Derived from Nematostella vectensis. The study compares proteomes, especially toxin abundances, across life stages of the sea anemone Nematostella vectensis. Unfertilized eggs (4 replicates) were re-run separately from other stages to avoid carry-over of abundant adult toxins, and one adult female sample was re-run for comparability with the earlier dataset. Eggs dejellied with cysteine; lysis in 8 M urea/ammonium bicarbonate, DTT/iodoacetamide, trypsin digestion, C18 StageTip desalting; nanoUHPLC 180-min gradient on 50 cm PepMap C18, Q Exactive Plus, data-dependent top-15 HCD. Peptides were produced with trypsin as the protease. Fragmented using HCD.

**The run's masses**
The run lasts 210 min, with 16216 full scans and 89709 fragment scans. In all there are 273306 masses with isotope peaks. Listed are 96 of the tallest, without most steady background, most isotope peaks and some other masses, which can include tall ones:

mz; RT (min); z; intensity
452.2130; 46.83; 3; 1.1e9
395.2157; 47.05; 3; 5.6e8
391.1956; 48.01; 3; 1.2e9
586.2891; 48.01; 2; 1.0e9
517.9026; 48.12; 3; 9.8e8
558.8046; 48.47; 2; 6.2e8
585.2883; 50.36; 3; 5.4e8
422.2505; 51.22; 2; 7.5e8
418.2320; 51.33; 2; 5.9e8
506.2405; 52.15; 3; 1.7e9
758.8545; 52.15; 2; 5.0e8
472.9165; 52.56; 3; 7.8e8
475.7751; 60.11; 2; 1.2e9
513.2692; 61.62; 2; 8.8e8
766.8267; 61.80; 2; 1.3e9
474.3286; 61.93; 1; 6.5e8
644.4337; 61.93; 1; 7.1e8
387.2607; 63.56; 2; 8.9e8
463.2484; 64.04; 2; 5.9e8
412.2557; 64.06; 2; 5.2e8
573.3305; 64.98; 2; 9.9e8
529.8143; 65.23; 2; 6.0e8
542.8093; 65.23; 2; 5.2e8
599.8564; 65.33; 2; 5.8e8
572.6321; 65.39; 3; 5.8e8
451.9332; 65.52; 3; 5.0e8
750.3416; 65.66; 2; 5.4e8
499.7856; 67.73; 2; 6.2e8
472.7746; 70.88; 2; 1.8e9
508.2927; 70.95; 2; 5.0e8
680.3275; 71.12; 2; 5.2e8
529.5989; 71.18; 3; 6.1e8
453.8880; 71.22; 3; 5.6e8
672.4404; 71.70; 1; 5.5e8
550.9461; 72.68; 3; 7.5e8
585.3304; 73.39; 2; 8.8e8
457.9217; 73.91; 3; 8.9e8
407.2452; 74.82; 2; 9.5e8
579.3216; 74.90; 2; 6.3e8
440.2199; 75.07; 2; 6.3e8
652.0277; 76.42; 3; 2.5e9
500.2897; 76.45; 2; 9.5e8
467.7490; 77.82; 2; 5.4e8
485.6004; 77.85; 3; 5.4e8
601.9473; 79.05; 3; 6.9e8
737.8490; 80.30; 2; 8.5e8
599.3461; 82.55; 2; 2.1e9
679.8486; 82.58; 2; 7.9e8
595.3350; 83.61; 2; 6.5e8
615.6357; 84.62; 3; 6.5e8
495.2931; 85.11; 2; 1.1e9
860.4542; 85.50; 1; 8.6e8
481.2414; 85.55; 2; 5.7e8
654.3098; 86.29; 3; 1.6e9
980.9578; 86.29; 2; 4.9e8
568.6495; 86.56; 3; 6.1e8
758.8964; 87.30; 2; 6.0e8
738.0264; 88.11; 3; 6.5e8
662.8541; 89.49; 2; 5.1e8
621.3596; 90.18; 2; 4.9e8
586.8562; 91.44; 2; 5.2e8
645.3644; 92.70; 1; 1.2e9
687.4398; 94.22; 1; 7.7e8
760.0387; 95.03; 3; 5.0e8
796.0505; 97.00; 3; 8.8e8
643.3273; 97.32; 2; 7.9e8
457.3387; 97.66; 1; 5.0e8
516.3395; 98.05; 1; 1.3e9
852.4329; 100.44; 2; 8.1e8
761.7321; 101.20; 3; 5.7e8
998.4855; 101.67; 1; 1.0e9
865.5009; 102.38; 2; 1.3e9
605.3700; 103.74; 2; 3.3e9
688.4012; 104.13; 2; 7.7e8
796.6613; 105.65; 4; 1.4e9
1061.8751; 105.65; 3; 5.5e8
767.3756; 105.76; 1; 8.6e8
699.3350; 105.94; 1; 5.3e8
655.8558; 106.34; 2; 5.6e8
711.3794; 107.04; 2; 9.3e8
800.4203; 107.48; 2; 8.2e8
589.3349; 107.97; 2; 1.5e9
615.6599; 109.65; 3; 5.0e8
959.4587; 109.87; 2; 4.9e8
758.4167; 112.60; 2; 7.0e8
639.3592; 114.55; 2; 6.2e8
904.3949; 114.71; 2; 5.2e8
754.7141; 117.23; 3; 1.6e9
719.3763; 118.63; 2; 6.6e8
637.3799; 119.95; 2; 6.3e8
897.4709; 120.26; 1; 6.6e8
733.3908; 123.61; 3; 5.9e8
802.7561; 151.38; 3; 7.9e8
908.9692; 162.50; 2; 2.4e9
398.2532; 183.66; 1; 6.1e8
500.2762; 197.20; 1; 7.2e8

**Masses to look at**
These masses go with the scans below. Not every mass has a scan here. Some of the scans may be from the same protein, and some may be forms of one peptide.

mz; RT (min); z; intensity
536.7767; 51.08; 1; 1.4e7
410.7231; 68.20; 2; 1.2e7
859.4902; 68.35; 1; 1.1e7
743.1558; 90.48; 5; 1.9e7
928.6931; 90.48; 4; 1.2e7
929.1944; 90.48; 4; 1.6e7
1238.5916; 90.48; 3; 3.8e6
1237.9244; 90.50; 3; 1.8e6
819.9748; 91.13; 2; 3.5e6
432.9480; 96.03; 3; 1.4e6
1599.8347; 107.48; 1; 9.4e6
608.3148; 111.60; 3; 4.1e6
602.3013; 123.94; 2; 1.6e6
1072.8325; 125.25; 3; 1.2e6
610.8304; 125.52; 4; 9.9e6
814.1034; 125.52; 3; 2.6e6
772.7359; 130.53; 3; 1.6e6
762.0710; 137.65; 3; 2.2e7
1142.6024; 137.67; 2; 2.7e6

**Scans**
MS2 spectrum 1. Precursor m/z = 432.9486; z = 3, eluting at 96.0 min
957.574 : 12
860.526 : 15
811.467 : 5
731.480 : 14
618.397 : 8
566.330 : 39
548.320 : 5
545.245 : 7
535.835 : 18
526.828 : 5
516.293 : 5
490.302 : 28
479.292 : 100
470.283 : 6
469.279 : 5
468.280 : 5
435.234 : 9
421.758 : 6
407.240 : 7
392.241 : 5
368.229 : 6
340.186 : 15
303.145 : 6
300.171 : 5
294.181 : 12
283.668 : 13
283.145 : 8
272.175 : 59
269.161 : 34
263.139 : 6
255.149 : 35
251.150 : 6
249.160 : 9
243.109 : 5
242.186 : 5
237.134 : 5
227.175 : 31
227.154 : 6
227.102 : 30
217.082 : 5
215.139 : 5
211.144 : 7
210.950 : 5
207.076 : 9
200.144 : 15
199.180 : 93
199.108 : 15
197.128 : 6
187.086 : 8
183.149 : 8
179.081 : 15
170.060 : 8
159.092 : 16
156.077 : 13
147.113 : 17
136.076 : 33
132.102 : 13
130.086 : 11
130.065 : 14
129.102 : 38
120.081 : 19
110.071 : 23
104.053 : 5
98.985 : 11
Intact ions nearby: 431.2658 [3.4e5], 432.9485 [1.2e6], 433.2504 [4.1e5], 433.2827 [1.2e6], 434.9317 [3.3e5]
Sequence: LILPELKPVFK (99%)
From: Protein kinase domain-containing protein (NEMVEDRAFT_v1g100135, A7S0J5)
Labelled peaks: 120.08 = F immonium; 129.10 = y1-H2O; 130.09 = y1-NH3; 147.11 = y1; 197.13 = y3 2+; 199.18 = a2; 227.18 = b2; 294.18 = y2; 340.19 = int LPE; 421.76 = y7-H2O 2+; 468.28 = int PELK; 470.28 = y8-H2O 2+; 479.29 = y8 2+; 490.30 = y4; 526.83 = y9-H2O 2+; 535.84 = y9 2+; 618.40 = y5; 731.48 = y6; 860.53 = y7; 957.57 = y8

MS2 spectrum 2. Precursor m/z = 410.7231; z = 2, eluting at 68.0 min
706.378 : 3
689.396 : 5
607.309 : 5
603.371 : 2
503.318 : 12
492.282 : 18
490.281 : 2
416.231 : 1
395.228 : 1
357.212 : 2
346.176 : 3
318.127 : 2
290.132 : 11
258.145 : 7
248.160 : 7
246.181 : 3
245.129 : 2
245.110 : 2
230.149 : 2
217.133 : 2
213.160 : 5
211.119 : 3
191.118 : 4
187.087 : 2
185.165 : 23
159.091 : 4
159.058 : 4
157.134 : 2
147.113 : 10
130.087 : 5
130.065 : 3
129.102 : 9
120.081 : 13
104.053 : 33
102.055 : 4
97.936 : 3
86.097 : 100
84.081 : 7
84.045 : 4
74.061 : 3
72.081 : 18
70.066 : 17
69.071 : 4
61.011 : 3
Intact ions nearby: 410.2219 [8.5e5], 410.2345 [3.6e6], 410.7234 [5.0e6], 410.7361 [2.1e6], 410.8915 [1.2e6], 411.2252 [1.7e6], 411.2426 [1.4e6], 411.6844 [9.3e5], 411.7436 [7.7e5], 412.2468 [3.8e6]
Sequence: MWSGLVK (85%); or other (15%)
From: Alpha-N-acetylglucosaminidase (NEMVEDRAFT_v1g89359, A7RQ06)
Labelled peaks: 72.08 = V immonium; 84.08 = K-NH3 immonium; 86.10 = L/I immonium; 104.05 = M immonium; 129.10 = y1-H2O; 130.09 = y1-NH3; 147.11 = y1; 159.09 = W immonium; 246.18 = y2; 258.15 = int SGL; 290.13 = a2; 318.13 = b2; 357.21 = int SGLV; 503.32 = y5; 689.40 = y6
Looks chimeric with: IVDPFTK (2+, m/z 410.23): 213.16 = b2; 248.16 = y2; 395.23 = y3; 492.28 = y4; 607.31 = y5; 706.38 = y6

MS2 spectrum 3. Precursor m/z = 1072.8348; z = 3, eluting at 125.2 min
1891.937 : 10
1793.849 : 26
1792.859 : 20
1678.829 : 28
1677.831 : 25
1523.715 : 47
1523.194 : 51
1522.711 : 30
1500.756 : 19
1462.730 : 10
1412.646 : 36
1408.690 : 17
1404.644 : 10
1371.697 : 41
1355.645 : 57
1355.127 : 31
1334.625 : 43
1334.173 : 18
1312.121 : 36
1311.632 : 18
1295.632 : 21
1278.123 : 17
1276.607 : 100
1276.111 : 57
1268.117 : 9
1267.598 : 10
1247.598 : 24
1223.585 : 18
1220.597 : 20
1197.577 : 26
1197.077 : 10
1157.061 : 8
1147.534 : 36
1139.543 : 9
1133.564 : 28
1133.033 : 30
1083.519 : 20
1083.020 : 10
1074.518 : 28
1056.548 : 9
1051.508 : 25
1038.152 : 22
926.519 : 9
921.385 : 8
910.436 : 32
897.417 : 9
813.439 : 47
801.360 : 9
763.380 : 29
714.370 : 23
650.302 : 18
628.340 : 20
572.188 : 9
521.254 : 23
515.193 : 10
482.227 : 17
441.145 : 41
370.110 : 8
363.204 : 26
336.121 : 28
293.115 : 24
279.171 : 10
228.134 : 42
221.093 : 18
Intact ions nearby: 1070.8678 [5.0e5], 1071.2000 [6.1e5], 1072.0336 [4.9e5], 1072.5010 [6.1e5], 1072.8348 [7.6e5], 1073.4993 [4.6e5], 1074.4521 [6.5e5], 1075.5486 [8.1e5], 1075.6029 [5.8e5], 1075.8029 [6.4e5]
Sequence: not identified

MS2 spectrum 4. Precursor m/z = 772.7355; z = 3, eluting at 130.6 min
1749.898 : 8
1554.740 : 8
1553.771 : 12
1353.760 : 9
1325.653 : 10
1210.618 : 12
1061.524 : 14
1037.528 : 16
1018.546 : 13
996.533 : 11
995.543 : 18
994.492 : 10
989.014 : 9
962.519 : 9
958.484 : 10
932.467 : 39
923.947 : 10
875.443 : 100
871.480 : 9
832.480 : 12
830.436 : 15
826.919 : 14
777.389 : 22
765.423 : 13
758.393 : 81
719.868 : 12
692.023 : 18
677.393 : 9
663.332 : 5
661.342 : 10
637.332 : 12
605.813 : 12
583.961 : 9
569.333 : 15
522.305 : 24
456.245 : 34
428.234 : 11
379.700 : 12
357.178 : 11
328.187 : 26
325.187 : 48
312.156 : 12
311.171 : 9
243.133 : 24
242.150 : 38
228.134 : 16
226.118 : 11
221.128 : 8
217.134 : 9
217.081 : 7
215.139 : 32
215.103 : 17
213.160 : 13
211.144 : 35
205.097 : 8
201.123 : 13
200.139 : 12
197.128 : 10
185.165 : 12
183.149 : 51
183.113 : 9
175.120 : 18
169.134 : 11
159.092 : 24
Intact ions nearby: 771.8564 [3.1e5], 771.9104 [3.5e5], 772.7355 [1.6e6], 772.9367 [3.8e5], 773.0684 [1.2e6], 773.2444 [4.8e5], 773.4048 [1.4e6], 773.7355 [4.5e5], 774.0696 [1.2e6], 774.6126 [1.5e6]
Sequence: LEPLNPVDLDNW(diox)IKDYALR (85%); or other (15%)
From: Alpha-N-acetylglucosaminidase (NEMVEDRAFT_v1g89359, A7RQ06)
Labelled peaks: 159.09 = W immonium; 175.12 = y1; 215.14 = a2; 243.13 = b2; 311.17 = int NPV; 312.16 = int PVD; 325.19 = int PLN; 328.19 = int VDL; 522.31 = y4; 605.81 = y9 2+; 637.33 = y5; 663.33 = y10 2+; 692.02 = y17 3+; 719.87 = y11 2+; 765.42 = y6; 777.39 = y12 2+; 826.92 = y13 2+; 875.44 = y14 2+; 923.95 = y15-NH3 2+; 932.47 = y15 2+; 989.01 = y16 2+; 1037.53 = y17 2+; 1210.62 = y9; 1325.65 = y10; 1553.77 = y12; 1749.90 = y14

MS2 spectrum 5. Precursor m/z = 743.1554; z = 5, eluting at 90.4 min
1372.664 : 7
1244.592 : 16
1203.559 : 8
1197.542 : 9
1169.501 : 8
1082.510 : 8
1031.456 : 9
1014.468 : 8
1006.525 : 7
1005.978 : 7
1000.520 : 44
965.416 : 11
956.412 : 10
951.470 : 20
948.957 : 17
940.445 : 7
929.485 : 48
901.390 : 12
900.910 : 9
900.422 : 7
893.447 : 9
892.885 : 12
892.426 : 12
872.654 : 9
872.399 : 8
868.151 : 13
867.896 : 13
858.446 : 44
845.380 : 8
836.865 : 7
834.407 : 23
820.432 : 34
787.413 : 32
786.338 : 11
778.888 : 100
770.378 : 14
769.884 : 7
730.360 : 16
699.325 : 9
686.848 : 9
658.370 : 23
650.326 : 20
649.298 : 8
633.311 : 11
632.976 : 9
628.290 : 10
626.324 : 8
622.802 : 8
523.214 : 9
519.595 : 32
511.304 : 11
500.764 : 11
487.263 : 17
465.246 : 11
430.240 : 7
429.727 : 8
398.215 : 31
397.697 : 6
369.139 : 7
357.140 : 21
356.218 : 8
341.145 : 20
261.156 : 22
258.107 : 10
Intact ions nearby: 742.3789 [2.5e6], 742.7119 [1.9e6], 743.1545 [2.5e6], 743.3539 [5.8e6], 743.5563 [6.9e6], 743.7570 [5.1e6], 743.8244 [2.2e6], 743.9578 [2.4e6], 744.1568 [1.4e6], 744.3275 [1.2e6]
Sequence: LLEQETAWTHGKEEYPDQPSGDSLAAAEFLHNK (90%)
From: Alpha-N-acetylglucosaminidase (NEMVEDRAFT_v1g89359, A7RQ06)
Labelled peaks: 258.11 = int EQ; 261.16 = y2; 341.15 = int PDQ; 356.22 = b3; 357.14 = int PSGD; 398.22 = y3; 429.73 = y7 2+; 465.25 = y8 2+; 500.76 = y9 2+; 511.30 = y4; 519.60 = y15 3+; 632.98 = y18 3+; 633.31 = y18 3+ M+1; 658.37 = y5; 686.85 = y13 2+; 730.36 = y14 2+; 769.88 = y15-H2O 2+; 770.38 = y6-NH3; 778.89 = y15 2+; 787.41 = y6; 834.41 = y16-NH3 2+; 858.45 = y7; 929.49 = y8; 940.45 = y18-NH3 2+; 948.96 = y18 2+; 1000.52 = y9; 1014.47 = b17 2+

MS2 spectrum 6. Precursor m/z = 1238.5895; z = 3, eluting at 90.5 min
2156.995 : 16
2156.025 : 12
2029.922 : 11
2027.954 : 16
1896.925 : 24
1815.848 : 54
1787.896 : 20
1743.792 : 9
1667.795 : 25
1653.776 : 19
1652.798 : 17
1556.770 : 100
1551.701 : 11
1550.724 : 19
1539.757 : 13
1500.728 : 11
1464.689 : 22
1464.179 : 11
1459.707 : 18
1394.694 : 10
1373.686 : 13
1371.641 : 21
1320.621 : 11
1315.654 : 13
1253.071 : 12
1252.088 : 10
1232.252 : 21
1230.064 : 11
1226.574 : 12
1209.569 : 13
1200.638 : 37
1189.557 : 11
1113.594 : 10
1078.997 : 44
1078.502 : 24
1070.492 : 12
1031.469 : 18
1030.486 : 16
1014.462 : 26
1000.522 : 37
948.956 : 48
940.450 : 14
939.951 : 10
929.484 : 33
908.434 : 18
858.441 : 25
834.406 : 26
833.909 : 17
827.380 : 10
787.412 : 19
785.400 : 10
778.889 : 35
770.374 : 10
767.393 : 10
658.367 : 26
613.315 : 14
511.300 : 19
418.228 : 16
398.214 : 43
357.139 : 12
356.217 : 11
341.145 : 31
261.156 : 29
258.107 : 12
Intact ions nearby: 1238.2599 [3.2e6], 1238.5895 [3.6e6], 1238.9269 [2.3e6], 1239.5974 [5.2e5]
Sequence: LLEQETAWTHGKEEYPDQPSGDSLAAAEFLHNK picked at isotope +2 (99%)
From: Alpha-N-acetylglucosaminidase (NEMVEDRAFT_v1g89359, A7RQ06)
Labelled peaks: 258.11 = int EQ; 261.16 = y2; 341.15 = int PDQ; 356.22 = b3; 357.14 = int PSGD; 398.21 = y3; 511.30 = y4; 613.32 = b5; 658.37 = y5; 767.39 = b7-H2O; 770.37 = y6-NH3; 778.89 = y15 2+; 785.40 = b7; 787.41 = y6; 833.91 = y16-H2O 2+; 834.41 = y16-NH3 2+; 858.44 = y7; 908.43 = b15 2+; 929.48 = y8; 939.95 = y18-H2O 2+; 940.45 = y18-NH3 2+; 948.96 = y18 2+; 1000.52 = y9; 1014.46 = b17 2+; 1030.49 = y19 2+; 1078.50 = b18 2+; 1079.00 = b18 2+ M+1; 1113.59 = y10; 1200.64 = y11; 1209.57 = b10; 1232.25 = precursor-NH3 3+; 1252.09 = y23 2+; 1315.65 = y12; 1320.62 = y24 2+; 1394.69 = b12; 1459.71 = y14; 1464.18 = y26 2+; 1464.69 = y26 2+ M+1; 1539.76 = y15-NH3; 1556.77 = y15; 1652.80 = b14; 1667.80 = y16-NH3; 1815.85 = b15; 1896.93 = y18; 2027.95 = b17; 2156.03 = b18

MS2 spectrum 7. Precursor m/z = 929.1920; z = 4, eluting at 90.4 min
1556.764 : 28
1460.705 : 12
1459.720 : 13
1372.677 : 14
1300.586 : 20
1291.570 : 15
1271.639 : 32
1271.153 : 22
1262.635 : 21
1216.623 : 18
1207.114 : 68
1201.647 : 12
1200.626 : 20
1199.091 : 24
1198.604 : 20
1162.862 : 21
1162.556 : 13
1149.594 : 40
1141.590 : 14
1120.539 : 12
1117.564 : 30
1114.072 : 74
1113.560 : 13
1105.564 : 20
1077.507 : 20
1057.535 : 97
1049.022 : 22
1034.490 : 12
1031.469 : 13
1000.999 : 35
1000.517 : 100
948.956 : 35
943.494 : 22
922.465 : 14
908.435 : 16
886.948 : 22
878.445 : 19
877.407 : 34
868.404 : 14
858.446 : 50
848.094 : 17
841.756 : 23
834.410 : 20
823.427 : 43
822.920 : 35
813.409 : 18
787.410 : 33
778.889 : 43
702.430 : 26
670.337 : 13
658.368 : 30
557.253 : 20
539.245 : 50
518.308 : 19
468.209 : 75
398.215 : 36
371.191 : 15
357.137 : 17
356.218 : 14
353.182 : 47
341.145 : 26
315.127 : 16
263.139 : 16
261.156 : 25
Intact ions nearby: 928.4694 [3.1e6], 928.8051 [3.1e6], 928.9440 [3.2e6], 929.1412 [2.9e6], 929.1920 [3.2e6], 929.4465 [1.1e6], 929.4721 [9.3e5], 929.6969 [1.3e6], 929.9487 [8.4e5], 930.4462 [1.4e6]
Sequence: LLEQETAWTHGKEEYPDQPSGDSLAAAEFLHNK picked at isotope +2 (70%); or LLEQ(deam)ETAWTHGKEEYPDQPSGDSLAAAEFLHNK picked at isotope +1 (15%); or other (15%)
The 1 Da shift has two readings: isotope or deamidation.
From: Alpha-N-acetylglucosaminidase (NEMVEDRAFT_v1g89359, A7RQ06)
Labelled peaks (top candidate): 261.16 = y2; 263.14 = y6 3+; 341.15 = int PDQ; 353.18 = int LEQ-H2O; 356.22 = b3; 357.14 = int PSGD; 371.19 = int LEQ; 398.22 = y3; 557.25 = int PSGDSL; 658.37 = y5; 778.89 = y15 2+; 787.41 = y6; 834.41 = y16-NH3 2+; 858.45 = y7; 908.44 = b15 2+; 948.96 = y18 2+; 1000.52 = y9; 1200.63 = y11; 1291.57 = b23-NH3 2+; 1372.68 = y13; 1459.72 = y14; 1556.76 = y15

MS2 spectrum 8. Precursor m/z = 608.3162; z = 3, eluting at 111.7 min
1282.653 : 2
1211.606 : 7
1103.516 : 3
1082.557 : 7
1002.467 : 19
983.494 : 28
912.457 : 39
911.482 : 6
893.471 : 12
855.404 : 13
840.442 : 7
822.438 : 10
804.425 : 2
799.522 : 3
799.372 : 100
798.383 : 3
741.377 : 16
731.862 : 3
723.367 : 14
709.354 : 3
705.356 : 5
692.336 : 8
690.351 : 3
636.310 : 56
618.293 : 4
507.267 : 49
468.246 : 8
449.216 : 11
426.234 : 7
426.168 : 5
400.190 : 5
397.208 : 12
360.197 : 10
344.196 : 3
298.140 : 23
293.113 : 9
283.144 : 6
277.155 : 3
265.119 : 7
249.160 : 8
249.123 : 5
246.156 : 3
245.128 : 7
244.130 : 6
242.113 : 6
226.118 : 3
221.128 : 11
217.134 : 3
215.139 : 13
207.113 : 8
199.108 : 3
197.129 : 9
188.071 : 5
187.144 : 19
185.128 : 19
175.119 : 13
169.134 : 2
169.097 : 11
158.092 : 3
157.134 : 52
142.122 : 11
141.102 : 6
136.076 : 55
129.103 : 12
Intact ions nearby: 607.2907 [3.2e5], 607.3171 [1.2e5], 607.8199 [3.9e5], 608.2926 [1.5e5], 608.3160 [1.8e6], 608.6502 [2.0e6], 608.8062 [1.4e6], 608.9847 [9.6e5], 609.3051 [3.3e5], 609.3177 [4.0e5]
Sequence: ALGTTPAEVALYEFNAR (99%)
From: Alpha-N-acetylglucosaminidase (NEMVEDRAFT_v1g89359, A7RQ06)
Labelled peaks: 136.08 = Y immonium; 141.10 = int PA-CO; 157.13 = a2; 158.09 = y1-NH3; 169.10 = int PA; 175.12 = y1; 185.13 = b2; 199.11 = int TP; 246.16 = y2; 249.16 = int LY-CO; 265.12 = int YE-CO; 277.16 = int LY; 293.11 = int YE; 298.14 = int PAE; 360.20 = y3; 397.21 = int PAEV; 400.19 = y6 2+; 426.23 = b5-H2O; 468.25 = int PAEVA; 507.27 = y4; 618.29 = y5-H2O; 636.31 = y5; 690.35 = y12 2+; 723.37 = b8-H2O; 731.86 = y13-H2O 2+; 741.38 = b8; 799.37 = y6; 822.44 = b9-H2O; 840.44 = b9; 893.47 = b10-H2O; 911.48 = b10; 912.46 = y7; 983.49 = y8; 1082.56 = y9; 1211.61 = y10; 1282.65 = y11

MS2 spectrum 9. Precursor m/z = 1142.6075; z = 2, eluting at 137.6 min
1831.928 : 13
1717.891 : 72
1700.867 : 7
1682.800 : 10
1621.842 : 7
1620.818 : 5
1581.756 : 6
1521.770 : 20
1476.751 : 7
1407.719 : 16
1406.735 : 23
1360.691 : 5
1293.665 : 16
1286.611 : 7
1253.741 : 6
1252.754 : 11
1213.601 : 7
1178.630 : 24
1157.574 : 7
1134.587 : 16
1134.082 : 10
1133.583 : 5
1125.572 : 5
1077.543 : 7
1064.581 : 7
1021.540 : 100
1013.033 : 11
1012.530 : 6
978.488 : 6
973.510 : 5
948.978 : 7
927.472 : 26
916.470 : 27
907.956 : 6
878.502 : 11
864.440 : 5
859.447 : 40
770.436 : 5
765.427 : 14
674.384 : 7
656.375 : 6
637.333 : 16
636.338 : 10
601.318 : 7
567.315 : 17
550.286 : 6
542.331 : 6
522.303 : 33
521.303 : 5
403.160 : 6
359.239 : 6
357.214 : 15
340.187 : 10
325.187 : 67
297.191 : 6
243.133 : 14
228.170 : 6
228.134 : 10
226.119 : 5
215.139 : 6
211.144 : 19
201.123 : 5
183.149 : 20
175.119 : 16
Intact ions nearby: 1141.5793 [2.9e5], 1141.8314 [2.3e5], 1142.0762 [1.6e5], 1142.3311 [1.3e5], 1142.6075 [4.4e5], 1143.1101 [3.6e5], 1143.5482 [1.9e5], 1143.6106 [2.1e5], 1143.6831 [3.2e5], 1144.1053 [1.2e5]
Relative to scan 4, the neutral mass is about 31.98 Da lighter. Shared peaks include that scan's b2, y1, y4, y5 and y6. Shifted by that mass, divided by the ion's charge: scan 4's y9 to 1178.63, y10 to 1293.67, y12 to 1521.77, y14 to 1717.89, y14 2+ to 859.45.
Sequence: LEPLNPVDLDNWIKDYALR (99%)
From: Alpha-N-acetylglucosaminidase (NEMVEDRAFT_v1g89359, A7RQ06)
Labelled peaks: 175.12 = y1; 183.15 = int PL-CO; 211.14 = int PL; 215.14 = a2; 228.13 = int LN; 243.13 = b2; 325.19 = int PLN; 340.19 = b3; 357.21 = int IKD; 359.24 = y3; 522.30 = y4; 550.29 = b5-NH3; 567.32 = b5; 636.34 = int PLNPVD; 637.33 = y5; 765.43 = y6; 859.45 = y14 2+; 878.50 = y7; 907.96 = y15-NH3 2+; 916.47 = y15 2+; 1012.53 = y17-H2O 2+; 1013.03 = y17-NH3 2+; 1021.54 = y17 2+; 1064.58 = y8; 1077.54 = y18-NH3 2+; 1133.58 = precursor-H2O 2+; 1134.08 = precursor-NH3 2+; 1134.59 = precursor-NH3 2+ M+1; 1178.63 = y9; 1293.67 = y10; 1406.74 = y11; 1521.77 = y12; 1620.82 = y13; 1700.87 = y14-NH3; 1717.89 = y14; 1831.93 = y15

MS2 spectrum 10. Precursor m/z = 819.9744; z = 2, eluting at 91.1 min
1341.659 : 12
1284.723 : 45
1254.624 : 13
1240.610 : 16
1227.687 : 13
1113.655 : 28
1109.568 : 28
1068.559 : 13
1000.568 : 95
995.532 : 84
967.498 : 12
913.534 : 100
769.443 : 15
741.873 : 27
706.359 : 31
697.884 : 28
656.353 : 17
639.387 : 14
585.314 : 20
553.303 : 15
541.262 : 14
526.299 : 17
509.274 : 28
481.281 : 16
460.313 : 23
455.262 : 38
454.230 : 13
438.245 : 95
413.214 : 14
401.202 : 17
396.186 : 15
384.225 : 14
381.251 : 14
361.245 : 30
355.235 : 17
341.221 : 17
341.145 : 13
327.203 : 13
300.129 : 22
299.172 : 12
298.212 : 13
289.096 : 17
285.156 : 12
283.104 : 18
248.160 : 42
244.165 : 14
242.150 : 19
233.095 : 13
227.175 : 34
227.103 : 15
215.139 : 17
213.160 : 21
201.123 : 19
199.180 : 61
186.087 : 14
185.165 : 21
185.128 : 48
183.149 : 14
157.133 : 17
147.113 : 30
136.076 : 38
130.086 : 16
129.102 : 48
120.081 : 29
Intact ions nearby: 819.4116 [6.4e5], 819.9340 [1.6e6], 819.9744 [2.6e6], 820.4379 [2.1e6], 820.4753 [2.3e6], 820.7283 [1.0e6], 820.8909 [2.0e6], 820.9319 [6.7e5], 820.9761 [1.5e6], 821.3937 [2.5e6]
Sequence: ILQGNLSPENIVITK (99%)
From: Protein kinase domain-containing protein (NEMVEDRAFT_v1g100135, A7S0J5)
Labelled peaks: 129.10 = y1-H2O; 130.09 = y1-NH3; 147.11 = y1; 199.18 = a2; 227.18 = b2; 248.16 = y2; 285.16 = int GNL; 299.17 = int LQG; 300.13 = int QGN; 327.20 = int NIV; 341.15 = int PEN; 355.24 = b3; 361.25 = y3; 413.21 = int LQGN; 454.23 = int PENI; 460.31 = y4; 509.27 = b5-NH3; 526.30 = b5; 639.39 = b6; 697.88 = y13-H2O 2+; 913.53 = y8; 1000.57 = y9; 1113.66 = y10; 1227.69 = y11; 1284.72 = y12

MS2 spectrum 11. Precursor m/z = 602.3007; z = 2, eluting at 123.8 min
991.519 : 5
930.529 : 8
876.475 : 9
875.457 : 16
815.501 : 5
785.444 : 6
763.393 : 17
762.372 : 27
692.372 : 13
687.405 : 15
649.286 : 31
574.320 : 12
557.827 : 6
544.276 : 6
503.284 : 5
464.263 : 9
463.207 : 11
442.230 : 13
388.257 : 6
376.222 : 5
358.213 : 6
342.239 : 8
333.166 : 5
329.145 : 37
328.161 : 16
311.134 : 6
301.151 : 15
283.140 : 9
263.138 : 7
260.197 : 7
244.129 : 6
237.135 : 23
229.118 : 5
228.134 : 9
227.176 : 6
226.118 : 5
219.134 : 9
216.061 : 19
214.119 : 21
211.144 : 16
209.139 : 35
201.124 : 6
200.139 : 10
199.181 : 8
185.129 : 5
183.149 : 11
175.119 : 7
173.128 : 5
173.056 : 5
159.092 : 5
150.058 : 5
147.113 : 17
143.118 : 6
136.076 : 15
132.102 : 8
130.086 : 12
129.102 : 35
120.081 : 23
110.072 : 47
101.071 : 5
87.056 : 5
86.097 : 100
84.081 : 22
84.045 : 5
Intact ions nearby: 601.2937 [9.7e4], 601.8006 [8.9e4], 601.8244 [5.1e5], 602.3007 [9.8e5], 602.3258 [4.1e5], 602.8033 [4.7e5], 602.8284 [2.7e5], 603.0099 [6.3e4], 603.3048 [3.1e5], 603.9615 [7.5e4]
Sequence: unidentified

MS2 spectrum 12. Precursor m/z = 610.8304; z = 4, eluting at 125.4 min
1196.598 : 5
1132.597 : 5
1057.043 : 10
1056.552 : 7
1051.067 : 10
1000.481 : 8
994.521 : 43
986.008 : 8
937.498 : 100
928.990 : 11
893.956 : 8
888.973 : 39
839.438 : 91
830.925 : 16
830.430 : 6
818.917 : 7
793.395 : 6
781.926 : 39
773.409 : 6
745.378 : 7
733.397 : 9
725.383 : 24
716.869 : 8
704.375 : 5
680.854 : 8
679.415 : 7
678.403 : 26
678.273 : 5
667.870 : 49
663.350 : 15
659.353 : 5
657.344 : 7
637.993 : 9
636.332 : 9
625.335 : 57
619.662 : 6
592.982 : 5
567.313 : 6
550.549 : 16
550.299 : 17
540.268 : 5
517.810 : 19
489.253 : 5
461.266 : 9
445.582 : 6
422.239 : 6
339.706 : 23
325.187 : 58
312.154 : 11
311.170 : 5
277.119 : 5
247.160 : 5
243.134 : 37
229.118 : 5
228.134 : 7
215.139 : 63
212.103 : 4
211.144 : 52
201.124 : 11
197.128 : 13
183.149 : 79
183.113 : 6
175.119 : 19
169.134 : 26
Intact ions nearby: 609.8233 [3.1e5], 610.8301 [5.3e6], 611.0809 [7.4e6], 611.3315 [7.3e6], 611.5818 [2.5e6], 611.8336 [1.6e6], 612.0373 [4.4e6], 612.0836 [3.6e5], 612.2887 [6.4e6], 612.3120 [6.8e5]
Compared with scan 9, this peptide measures about 156.09 Da heavier. Shared peaks include that scan's b2, b5 and y1. Shifted by that mass, divided by the ion's charge: that scan's y4 to 678.40 (y5 here), y14 2+ to 937.50 (y15 2+ here), y15 2+ to 994.52 (y16 2+ here).
Sequence: LEPLNPVDLDNWIKDYALRR (99%)
From: Alpha-N-acetylglucosaminidase (NEMVEDRAFT_v1g89359, A7RQ06)
Labelled peaks: 169.13 = int PV-CO; 175.12 = y1; 183.15 = int PL-CO; 197.13 = int PV; 201.12 = int DL-CO; 211.14 = int PL; 212.10 = int NP; 215.14 = a2; 228.13 = int LN; 229.12 = int DL; 243.13 = b2; 311.17 = int NPV; 312.15 = int PVD; 325.19 = int PLN; 339.71 = y5 2+; 422.24 = int PLNP; 445.58 = y10 3+; 461.27 = y7 2+; 517.81 = y8 2+; 540.27 = int PVDLD; 550.30 = y18 4+; 550.55 = y18 4+ M+1; 567.31 = b5; 592.98 = y14 3+; 625.34 = y15 3+; 636.33 = int PLNPVD; 659.35 = y10-NH3 2+; 663.35 = y16 3+; 667.87 = y10 2+; 678.40 = y5; 716.87 = y11-NH3 2+; 725.38 = y11 2+; 733.40 = y18 3+; 773.41 = y12-NH3 2+; 781.93 = y12 2+; 830.43 = y13-H2O 2+; 830.93 = y13-NH3 2+; 839.44 = y13 2+; 888.97 = y14 2+; 928.99 = y15-NH3 2+; 937.50 = y15 2+; 986.01 = y16-NH3 2+; 994.52 = y16 2+; 1051.07 = y17 2+

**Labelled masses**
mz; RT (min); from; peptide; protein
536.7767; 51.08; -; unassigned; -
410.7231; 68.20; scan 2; MWSGLVK; Alpha-N-acetylglucosaminidase (A7RQ06)
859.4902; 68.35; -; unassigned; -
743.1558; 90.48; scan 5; LLEQETAWTHGKEEYPDQPSGDSLAAAEFLHNK; Alpha-N-acetylglucosaminidase (A7RQ06)
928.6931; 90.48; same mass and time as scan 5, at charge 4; LLEQETAWTHGKEEYPDQPSGDSLAAAEFLHNK; Alpha-N-acetylglucosaminidase (A7RQ06)
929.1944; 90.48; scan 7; LLEQETAWTHGKEEYPDQPSGDSLAAAEFLHNK picked at isotope +2 (uncertain); Alpha-N-acetylglucosaminidase (A7RQ06)
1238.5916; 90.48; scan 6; LLEQETAWTHGKEEYPDQPSGDSLAAAEFLHNK picked at isotope +2; Alpha-N-acetylglucosaminidase (A7RQ06)
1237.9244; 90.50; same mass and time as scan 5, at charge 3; LLEQETAWTHGKEEYPDQPSGDSLAAAEFLHNK; Alpha-N-acetylglucosaminidase (A7RQ06)
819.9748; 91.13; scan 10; ILQGNLSPENIVITK; Protein kinase domain-containing protein (A7S0J5)
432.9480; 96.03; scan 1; LILPELKPVFK; Protein kinase domain-containing protein (A7S0J5)
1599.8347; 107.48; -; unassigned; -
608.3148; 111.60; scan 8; ALGTTPAEVALYEFNAR; Alpha-N-acetylglucosaminidase (A7RQ06)
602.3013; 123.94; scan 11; unassigned; -
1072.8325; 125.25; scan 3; unassigned; -
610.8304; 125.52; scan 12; LEPLNPVDLDNWIKDYALRR; Alpha-N-acetylglucosaminidase (A7RQ06)
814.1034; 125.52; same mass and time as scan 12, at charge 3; LEPLNPVDLDNWIKDYALRR; Alpha-N-acetylglucosaminidase (A7RQ06)
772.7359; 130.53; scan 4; LEPLNPVDLDNW(diox)IKDYALR; Alpha-N-acetylglucosaminidase (A7RQ06)
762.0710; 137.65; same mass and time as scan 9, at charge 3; LEPLNPVDLDNWIKDYALR; Alpha-N-acetylglucosaminidase (A7RQ06)
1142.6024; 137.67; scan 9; LEPLNPVDLDNWIKDYALR; Alpha-N-acetylglucosaminidase (A7RQ06)

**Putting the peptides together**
- Scans 1 and 10: 2 peptides of Protein kinase domain-containing protein (NEMVEDRAFT_v1g100135, A7S0J5). These scans cover residues 162-176 and 395-405 of its 608 residues.
- Scans 2, 4, 5, 6, 7, 8, 9 and 12: 5 peptides of Alpha-N-acetylglucosaminidase (NEMVEDRAFT_v1g89359, A7RQ06). These scans cover residues 402-421, 564-580, 599-605 and 638-670 of its 675 residues.